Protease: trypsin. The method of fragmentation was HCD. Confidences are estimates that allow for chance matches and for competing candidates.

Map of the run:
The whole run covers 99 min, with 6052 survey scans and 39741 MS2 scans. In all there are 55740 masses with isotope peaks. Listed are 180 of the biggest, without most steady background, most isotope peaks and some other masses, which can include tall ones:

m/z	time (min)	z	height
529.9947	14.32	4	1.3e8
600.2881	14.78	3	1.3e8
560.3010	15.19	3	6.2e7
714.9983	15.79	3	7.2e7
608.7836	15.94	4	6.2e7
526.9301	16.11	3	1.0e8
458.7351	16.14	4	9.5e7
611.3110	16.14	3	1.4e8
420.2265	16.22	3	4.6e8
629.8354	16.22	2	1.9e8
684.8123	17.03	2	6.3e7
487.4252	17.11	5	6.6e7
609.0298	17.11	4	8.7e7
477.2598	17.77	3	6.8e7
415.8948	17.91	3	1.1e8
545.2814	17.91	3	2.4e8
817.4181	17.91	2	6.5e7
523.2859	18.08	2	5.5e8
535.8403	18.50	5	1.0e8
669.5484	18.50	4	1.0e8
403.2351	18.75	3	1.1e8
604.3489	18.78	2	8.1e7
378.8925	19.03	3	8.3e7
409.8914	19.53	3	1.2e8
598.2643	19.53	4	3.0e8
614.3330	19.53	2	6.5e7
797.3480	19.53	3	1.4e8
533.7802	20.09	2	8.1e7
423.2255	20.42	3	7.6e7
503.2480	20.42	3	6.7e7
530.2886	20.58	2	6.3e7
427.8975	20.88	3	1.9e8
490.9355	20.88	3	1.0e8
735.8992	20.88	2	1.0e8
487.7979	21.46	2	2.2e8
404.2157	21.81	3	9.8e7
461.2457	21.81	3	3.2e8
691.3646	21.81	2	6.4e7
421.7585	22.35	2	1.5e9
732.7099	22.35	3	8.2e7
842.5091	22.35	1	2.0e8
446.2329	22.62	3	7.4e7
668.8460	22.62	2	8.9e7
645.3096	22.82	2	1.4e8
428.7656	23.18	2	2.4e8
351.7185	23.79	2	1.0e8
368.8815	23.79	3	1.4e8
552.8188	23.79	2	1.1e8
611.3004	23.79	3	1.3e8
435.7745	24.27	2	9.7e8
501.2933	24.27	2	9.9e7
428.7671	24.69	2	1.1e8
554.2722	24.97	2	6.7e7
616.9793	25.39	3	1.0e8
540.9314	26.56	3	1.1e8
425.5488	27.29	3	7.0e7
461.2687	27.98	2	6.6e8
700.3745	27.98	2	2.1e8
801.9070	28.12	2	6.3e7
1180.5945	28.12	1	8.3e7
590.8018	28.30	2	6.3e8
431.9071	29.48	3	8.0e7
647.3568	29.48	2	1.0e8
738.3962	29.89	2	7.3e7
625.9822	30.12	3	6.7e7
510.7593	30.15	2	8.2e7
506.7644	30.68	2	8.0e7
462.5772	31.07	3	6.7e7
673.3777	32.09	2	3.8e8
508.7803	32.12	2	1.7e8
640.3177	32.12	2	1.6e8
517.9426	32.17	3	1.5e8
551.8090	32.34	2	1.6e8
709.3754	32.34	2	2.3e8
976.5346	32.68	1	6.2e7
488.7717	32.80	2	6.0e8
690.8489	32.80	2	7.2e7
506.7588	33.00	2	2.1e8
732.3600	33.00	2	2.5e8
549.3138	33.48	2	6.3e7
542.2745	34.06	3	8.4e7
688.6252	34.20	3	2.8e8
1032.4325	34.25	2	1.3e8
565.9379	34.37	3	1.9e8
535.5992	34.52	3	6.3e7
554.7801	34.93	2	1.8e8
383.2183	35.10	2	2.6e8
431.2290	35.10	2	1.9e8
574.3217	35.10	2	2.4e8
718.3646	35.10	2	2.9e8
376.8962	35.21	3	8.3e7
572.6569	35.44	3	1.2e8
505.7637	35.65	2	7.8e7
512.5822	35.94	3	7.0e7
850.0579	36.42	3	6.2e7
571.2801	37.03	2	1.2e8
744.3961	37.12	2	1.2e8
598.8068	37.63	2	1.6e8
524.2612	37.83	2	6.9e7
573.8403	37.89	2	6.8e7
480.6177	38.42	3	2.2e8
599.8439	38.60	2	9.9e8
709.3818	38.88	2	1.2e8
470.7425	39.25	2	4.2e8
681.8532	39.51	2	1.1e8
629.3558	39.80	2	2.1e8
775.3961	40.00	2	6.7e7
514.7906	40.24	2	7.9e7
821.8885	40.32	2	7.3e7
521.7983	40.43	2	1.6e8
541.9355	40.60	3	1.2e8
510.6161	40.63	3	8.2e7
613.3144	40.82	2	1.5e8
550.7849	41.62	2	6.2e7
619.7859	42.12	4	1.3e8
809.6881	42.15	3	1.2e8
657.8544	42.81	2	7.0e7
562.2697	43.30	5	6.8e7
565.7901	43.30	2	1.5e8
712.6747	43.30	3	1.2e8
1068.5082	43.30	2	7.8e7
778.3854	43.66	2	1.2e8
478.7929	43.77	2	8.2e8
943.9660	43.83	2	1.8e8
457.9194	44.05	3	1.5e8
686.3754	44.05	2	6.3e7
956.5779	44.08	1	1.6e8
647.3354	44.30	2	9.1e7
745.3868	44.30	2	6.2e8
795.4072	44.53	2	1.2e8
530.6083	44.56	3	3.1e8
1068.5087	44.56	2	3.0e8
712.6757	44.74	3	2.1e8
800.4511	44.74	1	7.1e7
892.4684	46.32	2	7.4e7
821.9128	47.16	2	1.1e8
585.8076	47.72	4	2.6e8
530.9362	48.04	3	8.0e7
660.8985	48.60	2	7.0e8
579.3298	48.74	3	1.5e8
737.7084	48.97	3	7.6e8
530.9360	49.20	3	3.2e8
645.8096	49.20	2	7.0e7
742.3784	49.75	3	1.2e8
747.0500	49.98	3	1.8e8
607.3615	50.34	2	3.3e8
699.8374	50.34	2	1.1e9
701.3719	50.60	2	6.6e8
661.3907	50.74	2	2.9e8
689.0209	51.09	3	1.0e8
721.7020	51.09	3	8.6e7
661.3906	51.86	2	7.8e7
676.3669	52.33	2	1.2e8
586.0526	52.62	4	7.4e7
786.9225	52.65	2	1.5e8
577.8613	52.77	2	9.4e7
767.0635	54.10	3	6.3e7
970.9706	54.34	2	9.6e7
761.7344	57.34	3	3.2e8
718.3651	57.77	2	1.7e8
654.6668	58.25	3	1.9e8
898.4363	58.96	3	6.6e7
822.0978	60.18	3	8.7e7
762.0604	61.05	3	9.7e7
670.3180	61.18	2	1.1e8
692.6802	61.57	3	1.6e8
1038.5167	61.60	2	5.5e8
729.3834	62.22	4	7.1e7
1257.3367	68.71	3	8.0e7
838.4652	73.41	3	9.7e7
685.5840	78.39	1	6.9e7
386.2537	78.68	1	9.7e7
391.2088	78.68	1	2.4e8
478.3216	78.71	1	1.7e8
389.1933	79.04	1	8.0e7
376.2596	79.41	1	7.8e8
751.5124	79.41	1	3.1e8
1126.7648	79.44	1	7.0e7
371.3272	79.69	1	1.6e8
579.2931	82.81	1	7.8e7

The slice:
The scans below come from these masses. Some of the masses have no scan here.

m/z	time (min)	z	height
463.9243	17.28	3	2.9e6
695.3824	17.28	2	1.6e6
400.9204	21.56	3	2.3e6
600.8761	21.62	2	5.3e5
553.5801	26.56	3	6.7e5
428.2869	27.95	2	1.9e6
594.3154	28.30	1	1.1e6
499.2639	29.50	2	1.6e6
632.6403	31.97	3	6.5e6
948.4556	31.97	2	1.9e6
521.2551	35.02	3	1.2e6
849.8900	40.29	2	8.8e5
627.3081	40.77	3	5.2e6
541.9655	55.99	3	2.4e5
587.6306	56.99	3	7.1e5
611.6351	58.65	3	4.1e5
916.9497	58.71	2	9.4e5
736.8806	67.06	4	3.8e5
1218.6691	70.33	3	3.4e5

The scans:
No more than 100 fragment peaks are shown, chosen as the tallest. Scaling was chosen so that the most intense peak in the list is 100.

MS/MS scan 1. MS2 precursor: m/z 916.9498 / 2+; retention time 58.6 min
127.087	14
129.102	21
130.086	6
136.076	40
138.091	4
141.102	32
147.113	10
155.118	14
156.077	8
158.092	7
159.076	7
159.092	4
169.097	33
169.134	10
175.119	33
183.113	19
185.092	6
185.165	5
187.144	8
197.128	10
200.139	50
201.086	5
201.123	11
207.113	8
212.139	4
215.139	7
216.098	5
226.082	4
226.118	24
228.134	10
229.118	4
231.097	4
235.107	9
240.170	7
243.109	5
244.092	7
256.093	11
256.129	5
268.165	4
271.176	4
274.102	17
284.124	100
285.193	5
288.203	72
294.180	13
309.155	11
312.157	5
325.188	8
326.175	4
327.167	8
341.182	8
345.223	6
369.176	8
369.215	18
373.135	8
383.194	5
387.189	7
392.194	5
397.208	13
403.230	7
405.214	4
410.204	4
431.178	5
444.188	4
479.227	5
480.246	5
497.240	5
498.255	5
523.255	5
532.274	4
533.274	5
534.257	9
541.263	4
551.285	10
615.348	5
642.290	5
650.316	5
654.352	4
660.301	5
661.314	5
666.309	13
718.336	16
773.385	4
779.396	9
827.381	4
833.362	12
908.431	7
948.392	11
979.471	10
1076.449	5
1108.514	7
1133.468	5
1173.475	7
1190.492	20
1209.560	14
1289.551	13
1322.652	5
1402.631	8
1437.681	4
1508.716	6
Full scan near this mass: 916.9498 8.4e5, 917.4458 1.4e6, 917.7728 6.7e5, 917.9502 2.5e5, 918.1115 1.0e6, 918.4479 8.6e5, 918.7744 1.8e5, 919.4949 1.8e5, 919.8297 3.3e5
Annotated peaks: 129.102 y1-H2O | 130.086 y1-NH3 | 147.113 y1 | 200.139 a2 | 228.134 b2 | 294.180 y2 | 325.188 b3 | 405.214 y3-H2O | 533.274 y4-H2O | 534.257 y4-NH3 | 551.285 y4 | 666.309 y5 | 779.396 y6 | 908.431 y7 | 979.471 y8 | 1108.514 y9 | 1209.560 y10 | 1322.652 y11 | 1437.681 y12 | 1508.716 y13
Proposed peptide: NLPADITEAEIDQEFK
Match probability: 99%

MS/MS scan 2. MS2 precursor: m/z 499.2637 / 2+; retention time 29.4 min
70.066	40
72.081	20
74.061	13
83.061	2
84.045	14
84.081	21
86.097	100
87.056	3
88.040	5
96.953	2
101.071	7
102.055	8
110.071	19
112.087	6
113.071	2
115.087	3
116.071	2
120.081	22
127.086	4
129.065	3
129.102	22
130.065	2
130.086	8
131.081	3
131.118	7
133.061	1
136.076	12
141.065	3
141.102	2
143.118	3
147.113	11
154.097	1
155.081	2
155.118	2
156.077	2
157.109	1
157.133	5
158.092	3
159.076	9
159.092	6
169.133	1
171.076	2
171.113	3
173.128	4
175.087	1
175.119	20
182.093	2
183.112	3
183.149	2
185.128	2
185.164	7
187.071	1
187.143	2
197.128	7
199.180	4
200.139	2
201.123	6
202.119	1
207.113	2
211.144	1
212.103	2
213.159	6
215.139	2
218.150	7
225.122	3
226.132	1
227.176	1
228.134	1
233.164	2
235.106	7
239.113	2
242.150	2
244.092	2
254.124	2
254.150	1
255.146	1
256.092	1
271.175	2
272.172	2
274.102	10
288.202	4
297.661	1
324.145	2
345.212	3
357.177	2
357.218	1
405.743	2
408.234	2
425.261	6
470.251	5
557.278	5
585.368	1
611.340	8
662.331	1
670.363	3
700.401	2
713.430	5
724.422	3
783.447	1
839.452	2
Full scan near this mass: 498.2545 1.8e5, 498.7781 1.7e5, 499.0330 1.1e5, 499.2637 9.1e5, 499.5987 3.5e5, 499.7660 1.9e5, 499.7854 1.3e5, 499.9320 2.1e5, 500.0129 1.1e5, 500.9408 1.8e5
Annotated peaks: 74.061 a1 | 86.097 imm(L/I) | 88.040 imm(D) | 110.071 imm(H) | 112.087 imm(R-NH3) | 131.081 a2 | 141.065 b2-H2O | 157.109 y1-H2O | 158.092 y1-NH3 | 159.076 b2 | 159.092 imm(W) | 175.119 y1 | 256.092 b3-H2O | 271.175 y2-NH3 | 274.102 b3 | 288.202 y2 | 297.661 y4-NH3 2+ | 408.234 y3-NH3 | 425.261 y3 | 611.340 y4 | 724.422 y5 | 839.452 y6
Proposed peptide: TGDIWHIR
Match probability: 99%

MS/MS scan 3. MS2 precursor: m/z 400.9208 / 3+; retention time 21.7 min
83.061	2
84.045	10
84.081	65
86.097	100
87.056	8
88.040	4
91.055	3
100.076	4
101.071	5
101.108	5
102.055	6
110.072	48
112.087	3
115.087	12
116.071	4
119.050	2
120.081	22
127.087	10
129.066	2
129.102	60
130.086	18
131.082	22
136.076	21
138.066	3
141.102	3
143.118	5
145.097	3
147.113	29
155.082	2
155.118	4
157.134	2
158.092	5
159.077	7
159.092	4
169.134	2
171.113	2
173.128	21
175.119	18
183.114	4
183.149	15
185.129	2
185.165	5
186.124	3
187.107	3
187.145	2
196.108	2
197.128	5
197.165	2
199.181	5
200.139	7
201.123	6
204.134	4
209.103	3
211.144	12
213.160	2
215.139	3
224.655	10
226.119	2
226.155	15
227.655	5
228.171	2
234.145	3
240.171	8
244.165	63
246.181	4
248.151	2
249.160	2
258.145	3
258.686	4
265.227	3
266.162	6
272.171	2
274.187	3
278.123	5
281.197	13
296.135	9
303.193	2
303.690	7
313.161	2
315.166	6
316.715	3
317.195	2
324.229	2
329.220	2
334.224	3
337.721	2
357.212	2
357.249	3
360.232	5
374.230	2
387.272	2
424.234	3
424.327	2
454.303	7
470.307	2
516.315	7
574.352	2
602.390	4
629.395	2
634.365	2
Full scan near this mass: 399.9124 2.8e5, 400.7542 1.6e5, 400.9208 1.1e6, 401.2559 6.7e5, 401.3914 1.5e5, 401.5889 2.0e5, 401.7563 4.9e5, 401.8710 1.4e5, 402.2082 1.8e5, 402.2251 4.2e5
Annotated peaks: 84.081 imm(K-NH3) | 86.097 imm(L/I) | 101.108 imm(K) | 110.072 imm(H) | 129.102 y1-H2O | 130.086 y1-NH3 | 131.082 a2 | 147.113 y1 | 159.077 b2 | 226.155 y2-H2O | 227.655 y4 2+ | 244.165 y2 | 278.123 b3-H2O | 296.135 b3 | 324.229 PLL internal | 357.249 y3 | 374.230 b7 2+ | 424.234 b4 | 454.303 y4 | 634.365 b6
Proposed peptide: SAHKPLLPLPK
Match probability: 99%

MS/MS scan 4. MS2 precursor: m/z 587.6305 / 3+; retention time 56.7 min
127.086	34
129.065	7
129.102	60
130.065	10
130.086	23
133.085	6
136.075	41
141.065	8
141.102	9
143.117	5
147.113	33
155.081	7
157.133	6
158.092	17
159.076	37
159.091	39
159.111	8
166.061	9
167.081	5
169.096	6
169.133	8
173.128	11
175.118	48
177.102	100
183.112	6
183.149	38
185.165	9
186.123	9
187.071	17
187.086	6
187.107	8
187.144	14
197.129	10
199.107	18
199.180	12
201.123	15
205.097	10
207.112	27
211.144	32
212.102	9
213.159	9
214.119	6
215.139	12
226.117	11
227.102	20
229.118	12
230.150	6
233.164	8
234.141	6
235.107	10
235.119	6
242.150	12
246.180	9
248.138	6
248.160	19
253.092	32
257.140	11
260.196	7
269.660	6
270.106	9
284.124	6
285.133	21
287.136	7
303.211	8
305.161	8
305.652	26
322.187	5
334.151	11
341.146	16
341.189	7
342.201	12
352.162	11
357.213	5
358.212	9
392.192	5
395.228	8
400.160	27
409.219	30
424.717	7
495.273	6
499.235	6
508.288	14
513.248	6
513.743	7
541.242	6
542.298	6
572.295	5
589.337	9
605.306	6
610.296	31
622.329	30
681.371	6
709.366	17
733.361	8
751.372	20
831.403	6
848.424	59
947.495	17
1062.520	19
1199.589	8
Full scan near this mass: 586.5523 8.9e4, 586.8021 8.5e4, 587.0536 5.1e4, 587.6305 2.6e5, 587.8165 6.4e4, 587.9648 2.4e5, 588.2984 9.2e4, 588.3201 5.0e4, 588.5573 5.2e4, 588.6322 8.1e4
Annotated peaks: 158.092 y1-NH3 | 175.118 y1 | 177.102 a2 | 187.086 b2-H2O | 205.097 b2 | 305.161 y2-NH3 | 322.187 y2 | 341.146 PEN internal | 352.162 HDV internal | 358.212 FPL internal | 392.192 y3-NH3 | 400.160 FHD internal | 409.219 y3 | 424.717 y7 2+ | 495.273 PLFH internal | 508.288 y4 | 513.248 LFHD internal | 605.306 y5-NH3 | 610.296 PLFHD internal | 622.329 y5 | 709.366 PLFHDV internal | 733.361 y6-H2O | 751.372 y6 | 831.403 y7-NH3 | 848.424 y7 | 947.495 y8 | 1062.520 y9 | 1199.589 y10
Proposed peptide: GFPLFHDVPENVSFR
Match probability: 99%

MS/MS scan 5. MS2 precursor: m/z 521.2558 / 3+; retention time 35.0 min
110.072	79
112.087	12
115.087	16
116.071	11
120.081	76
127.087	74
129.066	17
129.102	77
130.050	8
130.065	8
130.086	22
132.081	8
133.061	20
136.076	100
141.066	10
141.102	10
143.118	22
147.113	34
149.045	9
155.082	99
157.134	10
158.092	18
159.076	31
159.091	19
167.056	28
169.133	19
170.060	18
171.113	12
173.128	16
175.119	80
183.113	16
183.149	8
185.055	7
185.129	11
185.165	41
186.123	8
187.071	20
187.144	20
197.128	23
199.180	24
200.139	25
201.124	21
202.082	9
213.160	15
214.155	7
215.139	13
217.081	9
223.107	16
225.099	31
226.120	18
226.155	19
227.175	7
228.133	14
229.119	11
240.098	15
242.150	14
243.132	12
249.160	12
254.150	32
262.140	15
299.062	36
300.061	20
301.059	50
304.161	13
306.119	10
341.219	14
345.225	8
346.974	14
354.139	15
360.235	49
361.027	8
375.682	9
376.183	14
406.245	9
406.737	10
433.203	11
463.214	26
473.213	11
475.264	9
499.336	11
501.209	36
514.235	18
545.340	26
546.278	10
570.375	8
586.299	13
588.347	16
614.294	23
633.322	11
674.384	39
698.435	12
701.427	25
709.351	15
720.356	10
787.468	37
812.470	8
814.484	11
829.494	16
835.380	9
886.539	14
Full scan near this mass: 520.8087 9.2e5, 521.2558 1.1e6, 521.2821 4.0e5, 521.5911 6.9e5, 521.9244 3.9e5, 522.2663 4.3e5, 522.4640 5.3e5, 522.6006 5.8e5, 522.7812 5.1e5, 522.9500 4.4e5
Annotated peaks: 110.072 imm(H) | 120.081 imm(F) | 129.102 y1-H2O | 130.086 y1-NH3 | 147.113 y1 | 223.107 y4-H2O 2+ | 225.099 b2 | 262.140 y2 | 354.139 b3 | 376.183 y3 | 463.214 y4 | 473.213 a4 | 501.209 b4 | 586.299 a5 | 614.294 b5 | 633.322 y6 | 720.356 y7 | 835.380 y8
Proposed peptide: HSEFILDSGLSNDK
Match probability: 99%

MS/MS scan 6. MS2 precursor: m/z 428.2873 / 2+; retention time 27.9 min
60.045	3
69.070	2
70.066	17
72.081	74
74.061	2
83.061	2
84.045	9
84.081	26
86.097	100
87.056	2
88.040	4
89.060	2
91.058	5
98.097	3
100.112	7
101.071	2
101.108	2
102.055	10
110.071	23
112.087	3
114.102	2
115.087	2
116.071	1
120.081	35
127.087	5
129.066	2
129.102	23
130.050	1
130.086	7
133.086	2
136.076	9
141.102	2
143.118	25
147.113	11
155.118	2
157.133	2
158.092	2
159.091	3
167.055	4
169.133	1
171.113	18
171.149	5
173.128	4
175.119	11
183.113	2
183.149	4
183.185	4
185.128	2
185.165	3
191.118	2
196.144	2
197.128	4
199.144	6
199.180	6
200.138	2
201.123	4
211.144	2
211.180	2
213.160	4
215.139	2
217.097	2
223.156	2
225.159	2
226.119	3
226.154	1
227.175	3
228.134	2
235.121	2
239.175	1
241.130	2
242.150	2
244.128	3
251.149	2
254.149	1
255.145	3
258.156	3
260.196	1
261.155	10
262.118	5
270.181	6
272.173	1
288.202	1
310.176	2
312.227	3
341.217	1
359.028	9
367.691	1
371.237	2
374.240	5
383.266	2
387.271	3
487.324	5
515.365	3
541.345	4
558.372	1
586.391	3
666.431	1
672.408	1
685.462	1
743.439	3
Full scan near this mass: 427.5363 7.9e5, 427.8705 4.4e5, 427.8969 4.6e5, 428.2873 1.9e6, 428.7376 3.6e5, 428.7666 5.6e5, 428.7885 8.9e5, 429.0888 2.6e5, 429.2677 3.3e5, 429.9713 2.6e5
Annotated peaks: 72.081 imm(V) | 84.081 imm(K-NH3) | 86.097 imm(L/I) | 87.056 imm(N) | 101.108 imm(K) | 129.102 y1-H2O | 130.086 y1-NH3 | 143.118 a2 | 147.113 y1 | 171.113 b2 | 171.149 VV-CO internal | 185.165 VL-CO internal | 199.144 VV internal | 199.180 LL-CO internal | 200.138 LN-CO internal | 213.160 VL internal | 227.175 LL internal | 228.134 LN internal | 244.128 y2-NH3 | 261.155 y2 | 270.181 b3 | 312.227 VVL internal | 341.217 LLN internal | 374.240 y3 | 383.266 AVVL internal | 487.324 y4 | 586.391 y5 | 685.462 y6
Proposed peptide: VAVVLLNK
Match probability: 99%

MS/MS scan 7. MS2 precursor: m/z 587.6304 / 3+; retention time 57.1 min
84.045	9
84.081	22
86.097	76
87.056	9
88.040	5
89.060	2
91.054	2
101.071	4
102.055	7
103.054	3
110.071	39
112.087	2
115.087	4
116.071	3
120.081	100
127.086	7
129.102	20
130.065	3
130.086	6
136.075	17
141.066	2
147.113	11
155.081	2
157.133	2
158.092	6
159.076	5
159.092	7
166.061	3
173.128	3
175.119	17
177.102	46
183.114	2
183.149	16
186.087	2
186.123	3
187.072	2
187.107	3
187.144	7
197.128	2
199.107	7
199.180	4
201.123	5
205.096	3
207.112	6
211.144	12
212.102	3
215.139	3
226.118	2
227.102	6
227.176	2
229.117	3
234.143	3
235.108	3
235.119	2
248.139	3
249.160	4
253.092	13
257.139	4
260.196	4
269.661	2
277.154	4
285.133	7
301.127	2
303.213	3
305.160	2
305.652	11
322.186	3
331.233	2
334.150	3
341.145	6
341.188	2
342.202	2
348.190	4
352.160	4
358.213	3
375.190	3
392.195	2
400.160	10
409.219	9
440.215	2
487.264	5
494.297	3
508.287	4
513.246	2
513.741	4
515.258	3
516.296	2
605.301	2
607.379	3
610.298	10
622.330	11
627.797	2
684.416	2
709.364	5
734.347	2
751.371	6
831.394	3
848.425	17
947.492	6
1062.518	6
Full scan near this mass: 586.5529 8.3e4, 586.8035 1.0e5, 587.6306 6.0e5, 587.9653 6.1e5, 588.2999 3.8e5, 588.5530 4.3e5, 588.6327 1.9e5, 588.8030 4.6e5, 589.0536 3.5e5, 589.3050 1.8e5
The same precursor as scan 4 and at about the same time. The peaks in common include scan 4's y2, y3, y4, y5, y6, y7, y8 and y9.
Annotated peaks: 84.045 imm(E-H2O) | 86.097 imm(L/I) | 87.056 imm(N) | 88.040 imm(D) | 102.055 imm(E) | 110.071 imm(H) | 112.087 imm(R-NH3) | 120.081 imm(F) | 158.092 y1-NH3 | 175.119 y1 | 177.102 a2 | 183.149 PL-CO internal | 187.107 VS internal | 197.128 VP internal | 199.107 PE-CO internal | 205.096 b2 | 207.112 SF-CO internal | 211.144 PL internal | 227.102 PE internal | 235.108 SF internal | 253.092 HD internal | 257.139 FH-CO internal | 285.133 FH internal | 305.160 y2-NH3 | 322.186 y2 | 341.145 PEN internal | 352.160 HDV internal | 358.213 FPL internal | 392.195 y3-NH3 | 400.160 FHD internal | 409.219 y3 | 440.215 VPEN internal | 508.287 y4 | 513.246 LFHD internal | 605.301 y5-NH3 | 610.298 PLFHD internal | 622.330 y5 | 709.364 PLFHDV internal | 734.347 y6-NH3 | 751.371 y6 | 831.394 y7-NH3 | 848.425 y7 | 947.492 y8 | 1062.518 y9
Proposed peptide: GFPLFHDVPENVSFR
Match probability: 99%

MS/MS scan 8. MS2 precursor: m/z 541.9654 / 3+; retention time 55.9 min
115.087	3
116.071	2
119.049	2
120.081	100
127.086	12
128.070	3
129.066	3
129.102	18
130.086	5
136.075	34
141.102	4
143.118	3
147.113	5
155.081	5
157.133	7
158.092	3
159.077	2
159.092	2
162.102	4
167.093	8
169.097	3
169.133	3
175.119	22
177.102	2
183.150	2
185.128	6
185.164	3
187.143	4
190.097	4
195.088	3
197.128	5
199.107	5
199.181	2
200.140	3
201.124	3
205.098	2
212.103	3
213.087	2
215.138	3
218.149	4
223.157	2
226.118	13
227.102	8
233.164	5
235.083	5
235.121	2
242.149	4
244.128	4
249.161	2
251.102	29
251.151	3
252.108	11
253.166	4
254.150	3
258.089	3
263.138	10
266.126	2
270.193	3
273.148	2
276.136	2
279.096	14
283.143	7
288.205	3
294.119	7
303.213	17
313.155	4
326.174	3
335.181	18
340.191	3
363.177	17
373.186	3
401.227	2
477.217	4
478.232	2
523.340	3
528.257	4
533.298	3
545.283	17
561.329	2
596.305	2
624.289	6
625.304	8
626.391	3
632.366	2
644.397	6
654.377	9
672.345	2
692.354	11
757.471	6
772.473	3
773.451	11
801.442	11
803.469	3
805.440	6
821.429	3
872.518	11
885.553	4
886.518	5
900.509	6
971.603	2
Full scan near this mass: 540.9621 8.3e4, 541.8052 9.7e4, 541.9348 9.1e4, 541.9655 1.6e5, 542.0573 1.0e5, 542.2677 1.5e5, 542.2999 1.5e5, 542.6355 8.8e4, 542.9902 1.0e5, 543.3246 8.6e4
Annotated peaks: 120.081 imm(F) | 127.086 b2-NH3 2+ | 175.119 b3-H2O 2+ | 226.118 PAG internal | 253.166 b2-NH3 | 254.150 PGV internal | 263.138 y2 | 266.126 AGH internal | 270.193 b2 | 313.155 y6 2+ | 363.177 PAGH internal | 401.227 b7 2+ | 523.340 b5 | 528.257 y5 | 625.304 y6 | 654.377 b6 | 773.451 a7 | 801.442 b7 | 872.518 a8 | 900.509 b8
Proposed peptide: LRPGVMFVVPAGHPF
Match probability: 99%

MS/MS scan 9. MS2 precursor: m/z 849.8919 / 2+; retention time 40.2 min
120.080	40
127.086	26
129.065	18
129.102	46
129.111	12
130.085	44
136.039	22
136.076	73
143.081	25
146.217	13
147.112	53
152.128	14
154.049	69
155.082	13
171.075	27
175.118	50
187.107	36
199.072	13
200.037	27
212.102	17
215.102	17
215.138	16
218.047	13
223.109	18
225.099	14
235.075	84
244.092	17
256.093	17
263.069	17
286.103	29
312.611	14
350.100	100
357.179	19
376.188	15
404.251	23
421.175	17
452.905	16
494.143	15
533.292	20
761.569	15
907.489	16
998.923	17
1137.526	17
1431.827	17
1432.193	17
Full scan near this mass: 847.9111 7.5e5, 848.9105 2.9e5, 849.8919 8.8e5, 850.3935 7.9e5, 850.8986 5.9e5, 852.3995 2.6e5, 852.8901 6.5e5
Annotated peaks: 129.102 y1-H2O | 130.085 y1-NH3 | 147.112 y1 | 171.075 b2-CH4SO | 235.075 b2 | 286.103 b3-CH4SO | 350.100 b3 | 404.251 y4 | 533.292 y5 | 1137.526 y11
Proposed peptide: SM(+15.99)DVLDDSSSLESGIK
Match probability: 90%

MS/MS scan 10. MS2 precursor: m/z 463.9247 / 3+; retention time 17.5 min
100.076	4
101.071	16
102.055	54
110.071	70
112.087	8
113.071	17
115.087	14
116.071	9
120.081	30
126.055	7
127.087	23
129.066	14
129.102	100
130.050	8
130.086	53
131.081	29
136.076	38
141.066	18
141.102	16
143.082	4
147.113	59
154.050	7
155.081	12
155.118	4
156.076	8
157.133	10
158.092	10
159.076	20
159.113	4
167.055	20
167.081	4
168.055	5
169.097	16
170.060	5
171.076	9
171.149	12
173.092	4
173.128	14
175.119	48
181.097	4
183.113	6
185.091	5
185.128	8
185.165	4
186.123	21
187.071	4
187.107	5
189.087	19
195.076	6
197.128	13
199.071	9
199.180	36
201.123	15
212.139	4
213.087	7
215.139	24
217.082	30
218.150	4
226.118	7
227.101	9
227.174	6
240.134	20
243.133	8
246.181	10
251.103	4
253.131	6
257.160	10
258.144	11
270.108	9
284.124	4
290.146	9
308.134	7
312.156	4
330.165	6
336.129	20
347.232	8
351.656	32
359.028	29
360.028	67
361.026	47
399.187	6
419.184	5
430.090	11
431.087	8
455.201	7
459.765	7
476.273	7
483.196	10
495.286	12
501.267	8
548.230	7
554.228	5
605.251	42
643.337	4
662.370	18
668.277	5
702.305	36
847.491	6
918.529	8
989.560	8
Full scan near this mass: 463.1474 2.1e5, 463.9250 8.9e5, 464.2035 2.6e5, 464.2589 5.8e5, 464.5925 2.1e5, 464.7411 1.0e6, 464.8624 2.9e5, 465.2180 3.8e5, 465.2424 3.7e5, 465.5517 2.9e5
Annotated peaks: 102.055 imm(E) | 129.102 y1-H2O | 130.086 y1-NH3 | 131.081 a2 | 141.066 b2-H2O | 147.113 y1 | 159.076 b2 | 246.181 y2 | 270.108 b3-H2O | 347.232 y3 | 459.765 y8 2+ | 476.273 y4 | 495.286 y9 2+ | 662.370 y6 | 847.491 y7 | 918.529 y8 | 989.560 y9
Proposed peptide: ASELAAK(+57.02)SVETVK
Match probability: 90%

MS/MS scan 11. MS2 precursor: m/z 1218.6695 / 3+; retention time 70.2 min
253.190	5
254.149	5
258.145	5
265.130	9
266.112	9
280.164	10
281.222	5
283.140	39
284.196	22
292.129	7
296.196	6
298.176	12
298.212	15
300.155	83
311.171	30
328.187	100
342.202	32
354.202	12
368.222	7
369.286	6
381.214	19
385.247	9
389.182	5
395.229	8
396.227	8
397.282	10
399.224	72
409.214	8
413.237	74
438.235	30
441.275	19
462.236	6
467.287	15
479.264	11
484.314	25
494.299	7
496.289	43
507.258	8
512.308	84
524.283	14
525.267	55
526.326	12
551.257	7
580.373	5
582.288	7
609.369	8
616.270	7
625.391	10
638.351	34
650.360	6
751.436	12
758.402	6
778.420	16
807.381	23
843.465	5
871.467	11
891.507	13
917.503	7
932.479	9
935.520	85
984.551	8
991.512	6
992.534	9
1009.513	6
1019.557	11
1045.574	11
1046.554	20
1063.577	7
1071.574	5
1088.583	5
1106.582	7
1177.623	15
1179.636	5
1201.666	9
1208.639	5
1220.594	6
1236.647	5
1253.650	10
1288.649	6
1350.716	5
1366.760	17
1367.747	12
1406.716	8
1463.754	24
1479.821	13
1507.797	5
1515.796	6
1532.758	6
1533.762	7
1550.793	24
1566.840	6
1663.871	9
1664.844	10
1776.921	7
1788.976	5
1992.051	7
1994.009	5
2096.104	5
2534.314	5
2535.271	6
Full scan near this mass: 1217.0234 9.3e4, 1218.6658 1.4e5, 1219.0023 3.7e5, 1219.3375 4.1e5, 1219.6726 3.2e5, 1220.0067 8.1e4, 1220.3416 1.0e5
Annotated peaks: none
Proposed peptide: no confident match

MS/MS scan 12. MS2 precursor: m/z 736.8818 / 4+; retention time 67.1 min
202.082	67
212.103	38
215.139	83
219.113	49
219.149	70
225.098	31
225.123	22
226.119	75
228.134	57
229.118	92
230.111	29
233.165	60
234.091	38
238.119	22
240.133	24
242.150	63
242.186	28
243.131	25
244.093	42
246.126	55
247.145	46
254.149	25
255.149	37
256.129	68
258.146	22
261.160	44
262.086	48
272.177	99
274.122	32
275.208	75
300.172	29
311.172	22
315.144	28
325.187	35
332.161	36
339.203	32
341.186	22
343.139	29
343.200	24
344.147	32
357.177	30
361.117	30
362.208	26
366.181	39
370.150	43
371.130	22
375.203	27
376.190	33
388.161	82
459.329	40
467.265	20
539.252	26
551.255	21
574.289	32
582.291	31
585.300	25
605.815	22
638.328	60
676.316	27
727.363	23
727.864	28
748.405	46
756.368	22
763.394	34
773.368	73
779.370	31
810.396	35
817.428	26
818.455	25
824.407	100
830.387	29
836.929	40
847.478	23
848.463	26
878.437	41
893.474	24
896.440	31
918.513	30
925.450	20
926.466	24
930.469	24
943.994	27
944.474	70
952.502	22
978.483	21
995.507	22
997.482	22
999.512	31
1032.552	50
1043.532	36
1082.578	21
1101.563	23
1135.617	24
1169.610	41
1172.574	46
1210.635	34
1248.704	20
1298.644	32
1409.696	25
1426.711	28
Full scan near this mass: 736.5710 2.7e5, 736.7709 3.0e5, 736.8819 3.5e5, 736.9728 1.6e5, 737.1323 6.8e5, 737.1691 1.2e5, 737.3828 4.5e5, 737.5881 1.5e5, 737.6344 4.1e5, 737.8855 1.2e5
Annotated peaks: none
Proposed peptide: not identified

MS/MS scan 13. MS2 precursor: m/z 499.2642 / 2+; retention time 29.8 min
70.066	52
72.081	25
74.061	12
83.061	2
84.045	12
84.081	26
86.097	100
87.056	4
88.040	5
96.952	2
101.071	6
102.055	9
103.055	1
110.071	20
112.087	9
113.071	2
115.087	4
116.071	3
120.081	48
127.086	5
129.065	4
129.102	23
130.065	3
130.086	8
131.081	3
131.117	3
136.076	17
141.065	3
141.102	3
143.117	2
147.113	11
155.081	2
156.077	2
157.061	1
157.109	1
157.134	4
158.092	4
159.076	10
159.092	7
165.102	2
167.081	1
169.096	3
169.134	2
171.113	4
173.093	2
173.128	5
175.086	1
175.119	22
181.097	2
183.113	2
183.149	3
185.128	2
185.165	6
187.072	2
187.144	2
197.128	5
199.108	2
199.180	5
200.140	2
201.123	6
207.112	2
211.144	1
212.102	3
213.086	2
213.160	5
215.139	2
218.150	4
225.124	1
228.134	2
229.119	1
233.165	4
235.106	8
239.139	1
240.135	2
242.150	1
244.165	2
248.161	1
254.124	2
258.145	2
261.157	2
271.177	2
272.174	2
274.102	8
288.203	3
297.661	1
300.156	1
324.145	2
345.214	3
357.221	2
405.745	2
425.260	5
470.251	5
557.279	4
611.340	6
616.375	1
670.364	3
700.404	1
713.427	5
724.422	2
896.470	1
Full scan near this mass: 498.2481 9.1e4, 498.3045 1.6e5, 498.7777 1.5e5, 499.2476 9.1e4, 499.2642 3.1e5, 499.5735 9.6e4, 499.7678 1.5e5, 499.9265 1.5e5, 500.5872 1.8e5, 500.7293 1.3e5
Same precursor as scan 2 and at about the same time. Recurring here: scan 2's b2, b3, y1, y2, y3, y4 and y5.
Annotated peaks: 74.061 a1 | 86.097 imm(L/I) | 88.040 imm(D) | 110.071 imm(H) | 112.087 imm(R-NH3) | 131.081 a2 | 141.065 b2-H2O | 157.109 y1-H2O | 158.092 y1-NH3 | 159.076 b2 | 159.092 imm(W) | 175.119 y1 | 271.177 y2-NH3 | 274.102 b3 | 288.203 y2 | 297.661 y4-NH3 2+ | 425.260 y3 | 611.340 y4 | 724.422 y5 | 896.470 y7
Proposed peptide: TGDIWHIR
Match probability: 99%

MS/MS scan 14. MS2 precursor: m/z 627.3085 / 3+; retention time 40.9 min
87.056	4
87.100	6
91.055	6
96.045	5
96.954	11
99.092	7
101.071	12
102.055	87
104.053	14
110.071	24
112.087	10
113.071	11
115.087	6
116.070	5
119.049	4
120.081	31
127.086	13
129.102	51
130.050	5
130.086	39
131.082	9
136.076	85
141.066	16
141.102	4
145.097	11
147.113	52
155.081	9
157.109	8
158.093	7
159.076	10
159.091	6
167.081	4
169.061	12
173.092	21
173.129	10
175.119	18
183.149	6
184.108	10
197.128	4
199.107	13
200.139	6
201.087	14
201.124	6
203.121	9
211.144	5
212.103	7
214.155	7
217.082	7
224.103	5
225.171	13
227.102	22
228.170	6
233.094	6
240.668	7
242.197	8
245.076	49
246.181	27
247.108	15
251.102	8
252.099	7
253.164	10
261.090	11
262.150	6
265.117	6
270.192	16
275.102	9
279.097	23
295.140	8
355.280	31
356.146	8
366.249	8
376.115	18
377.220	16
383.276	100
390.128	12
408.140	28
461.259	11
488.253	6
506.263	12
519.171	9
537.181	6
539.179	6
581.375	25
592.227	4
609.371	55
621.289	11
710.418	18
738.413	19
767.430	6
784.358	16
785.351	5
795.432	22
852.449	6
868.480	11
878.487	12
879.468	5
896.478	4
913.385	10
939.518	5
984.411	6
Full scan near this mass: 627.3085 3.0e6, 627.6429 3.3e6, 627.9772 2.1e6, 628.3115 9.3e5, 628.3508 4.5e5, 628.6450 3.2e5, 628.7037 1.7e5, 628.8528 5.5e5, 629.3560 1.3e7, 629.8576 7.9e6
Annotated peaks: 102.055 imm(E) | 104.053 imm(M) | 112.087 imm(R-NH3) | 127.086 b2-NH3 2+ | 129.102 y1-H2O | 130.086 y1-NH3 | 136.076 imm(Y) | 147.113 y1 | 228.170 y2-H2O | 240.668 b4 2+ | 242.197 a2 | 246.181 y2 | 253.164 b2-NH3 | 270.192 b2 | 355.280 a3 | 356.146 PEE internal | 366.249 b3-NH3 | 376.115 DEM internal | 377.220 y3 | 383.276 b3 | 390.128 EYD-H2O internal | 408.140 EYD internal | 488.253 y4-H2O | 506.263 y4 | 537.181 EYDE internal | 539.179 YDEM internal | 581.375 a5 | 609.371 b5 | 621.289 y5 | 710.418 a6 | 738.413 b6 | 784.358 y6 | 795.432 b7 | 896.478 b8
Proposed peptide: RLLPEEGTAEYDEMVK
Match probability: 99%

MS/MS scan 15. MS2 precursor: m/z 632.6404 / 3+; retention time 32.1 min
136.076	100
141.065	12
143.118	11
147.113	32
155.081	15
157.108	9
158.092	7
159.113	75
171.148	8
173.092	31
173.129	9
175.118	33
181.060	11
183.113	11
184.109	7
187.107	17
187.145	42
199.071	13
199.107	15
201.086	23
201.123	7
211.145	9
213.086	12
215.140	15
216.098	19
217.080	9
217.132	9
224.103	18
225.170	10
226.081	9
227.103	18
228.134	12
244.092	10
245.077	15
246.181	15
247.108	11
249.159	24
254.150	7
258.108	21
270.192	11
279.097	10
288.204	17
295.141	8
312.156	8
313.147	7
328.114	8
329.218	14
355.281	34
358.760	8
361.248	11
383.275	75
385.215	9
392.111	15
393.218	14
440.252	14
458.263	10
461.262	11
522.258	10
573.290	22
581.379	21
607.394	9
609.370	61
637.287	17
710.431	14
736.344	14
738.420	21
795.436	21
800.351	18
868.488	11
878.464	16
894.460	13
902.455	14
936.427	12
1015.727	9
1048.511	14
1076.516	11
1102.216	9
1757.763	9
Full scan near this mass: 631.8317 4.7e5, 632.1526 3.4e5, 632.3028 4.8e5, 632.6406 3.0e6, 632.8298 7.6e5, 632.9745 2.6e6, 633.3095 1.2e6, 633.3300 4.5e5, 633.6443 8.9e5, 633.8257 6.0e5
Relative to scan 14, the neutral mass is about 16.00 Da heavier. The peaks in common include scan 14's b2, b3, b5, b6, b7, y1 and y2. Shifted by that mass: scan 14's y3 to 393.218, y4 to 522.258, y5 to 637.287, y6 to 800.351.
Annotated peaks: 136.076 imm(Y) | 147.113 y1 | 246.181 y2 | 270.192 b2 | 329.218 y3-CH4SO | 355.281 a3 | 383.275 b3 | 392.111 DEM(+15.99) internal | 393.218 y3 | 458.263 y4-CH4SO | 522.258 y4 | 573.290 y5-CH4SO | 581.379 a5 | 609.370 b5 | 637.287 y5 | 738.420 b6 | 795.436 b7 | 800.351 y6 | 878.464 b8-H2O | 936.427 y8-CH4SO
Proposed peptide: RLLPEEGTAEYDEM(+15.99)VK
Match probability: 99%

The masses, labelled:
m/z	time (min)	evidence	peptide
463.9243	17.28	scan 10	ASELAAK(+57.02)SVETVK
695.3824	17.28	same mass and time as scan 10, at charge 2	ASELAAK(+57.02)SVETVK
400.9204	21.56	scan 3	SAHKPLLPLPK
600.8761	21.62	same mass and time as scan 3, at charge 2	SAHKPLLPLPK
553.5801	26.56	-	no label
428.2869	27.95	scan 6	VAVVLLNK
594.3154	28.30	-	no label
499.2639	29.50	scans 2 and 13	TGDIWHIR
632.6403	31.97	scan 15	RLLPEEGTAEYDEM(+15.99)VK
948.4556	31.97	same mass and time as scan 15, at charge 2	RLLPEEGTAEYDEM(+15.99)VK
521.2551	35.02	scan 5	HSEFILDSGLSNDK
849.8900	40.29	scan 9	SM(+15.99)DVLDDSSSLESGIK
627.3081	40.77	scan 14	RLLPEEGTAEYDEMVK
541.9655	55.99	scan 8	LRPGVMFVVPAGHPF
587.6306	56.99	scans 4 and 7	GFPLFHDVPENVSFR
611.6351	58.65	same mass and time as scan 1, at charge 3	NLPADITEAEIDQEFK
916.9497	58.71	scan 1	NLPADITEAEIDQEFK
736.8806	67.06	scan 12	no label
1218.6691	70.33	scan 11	no label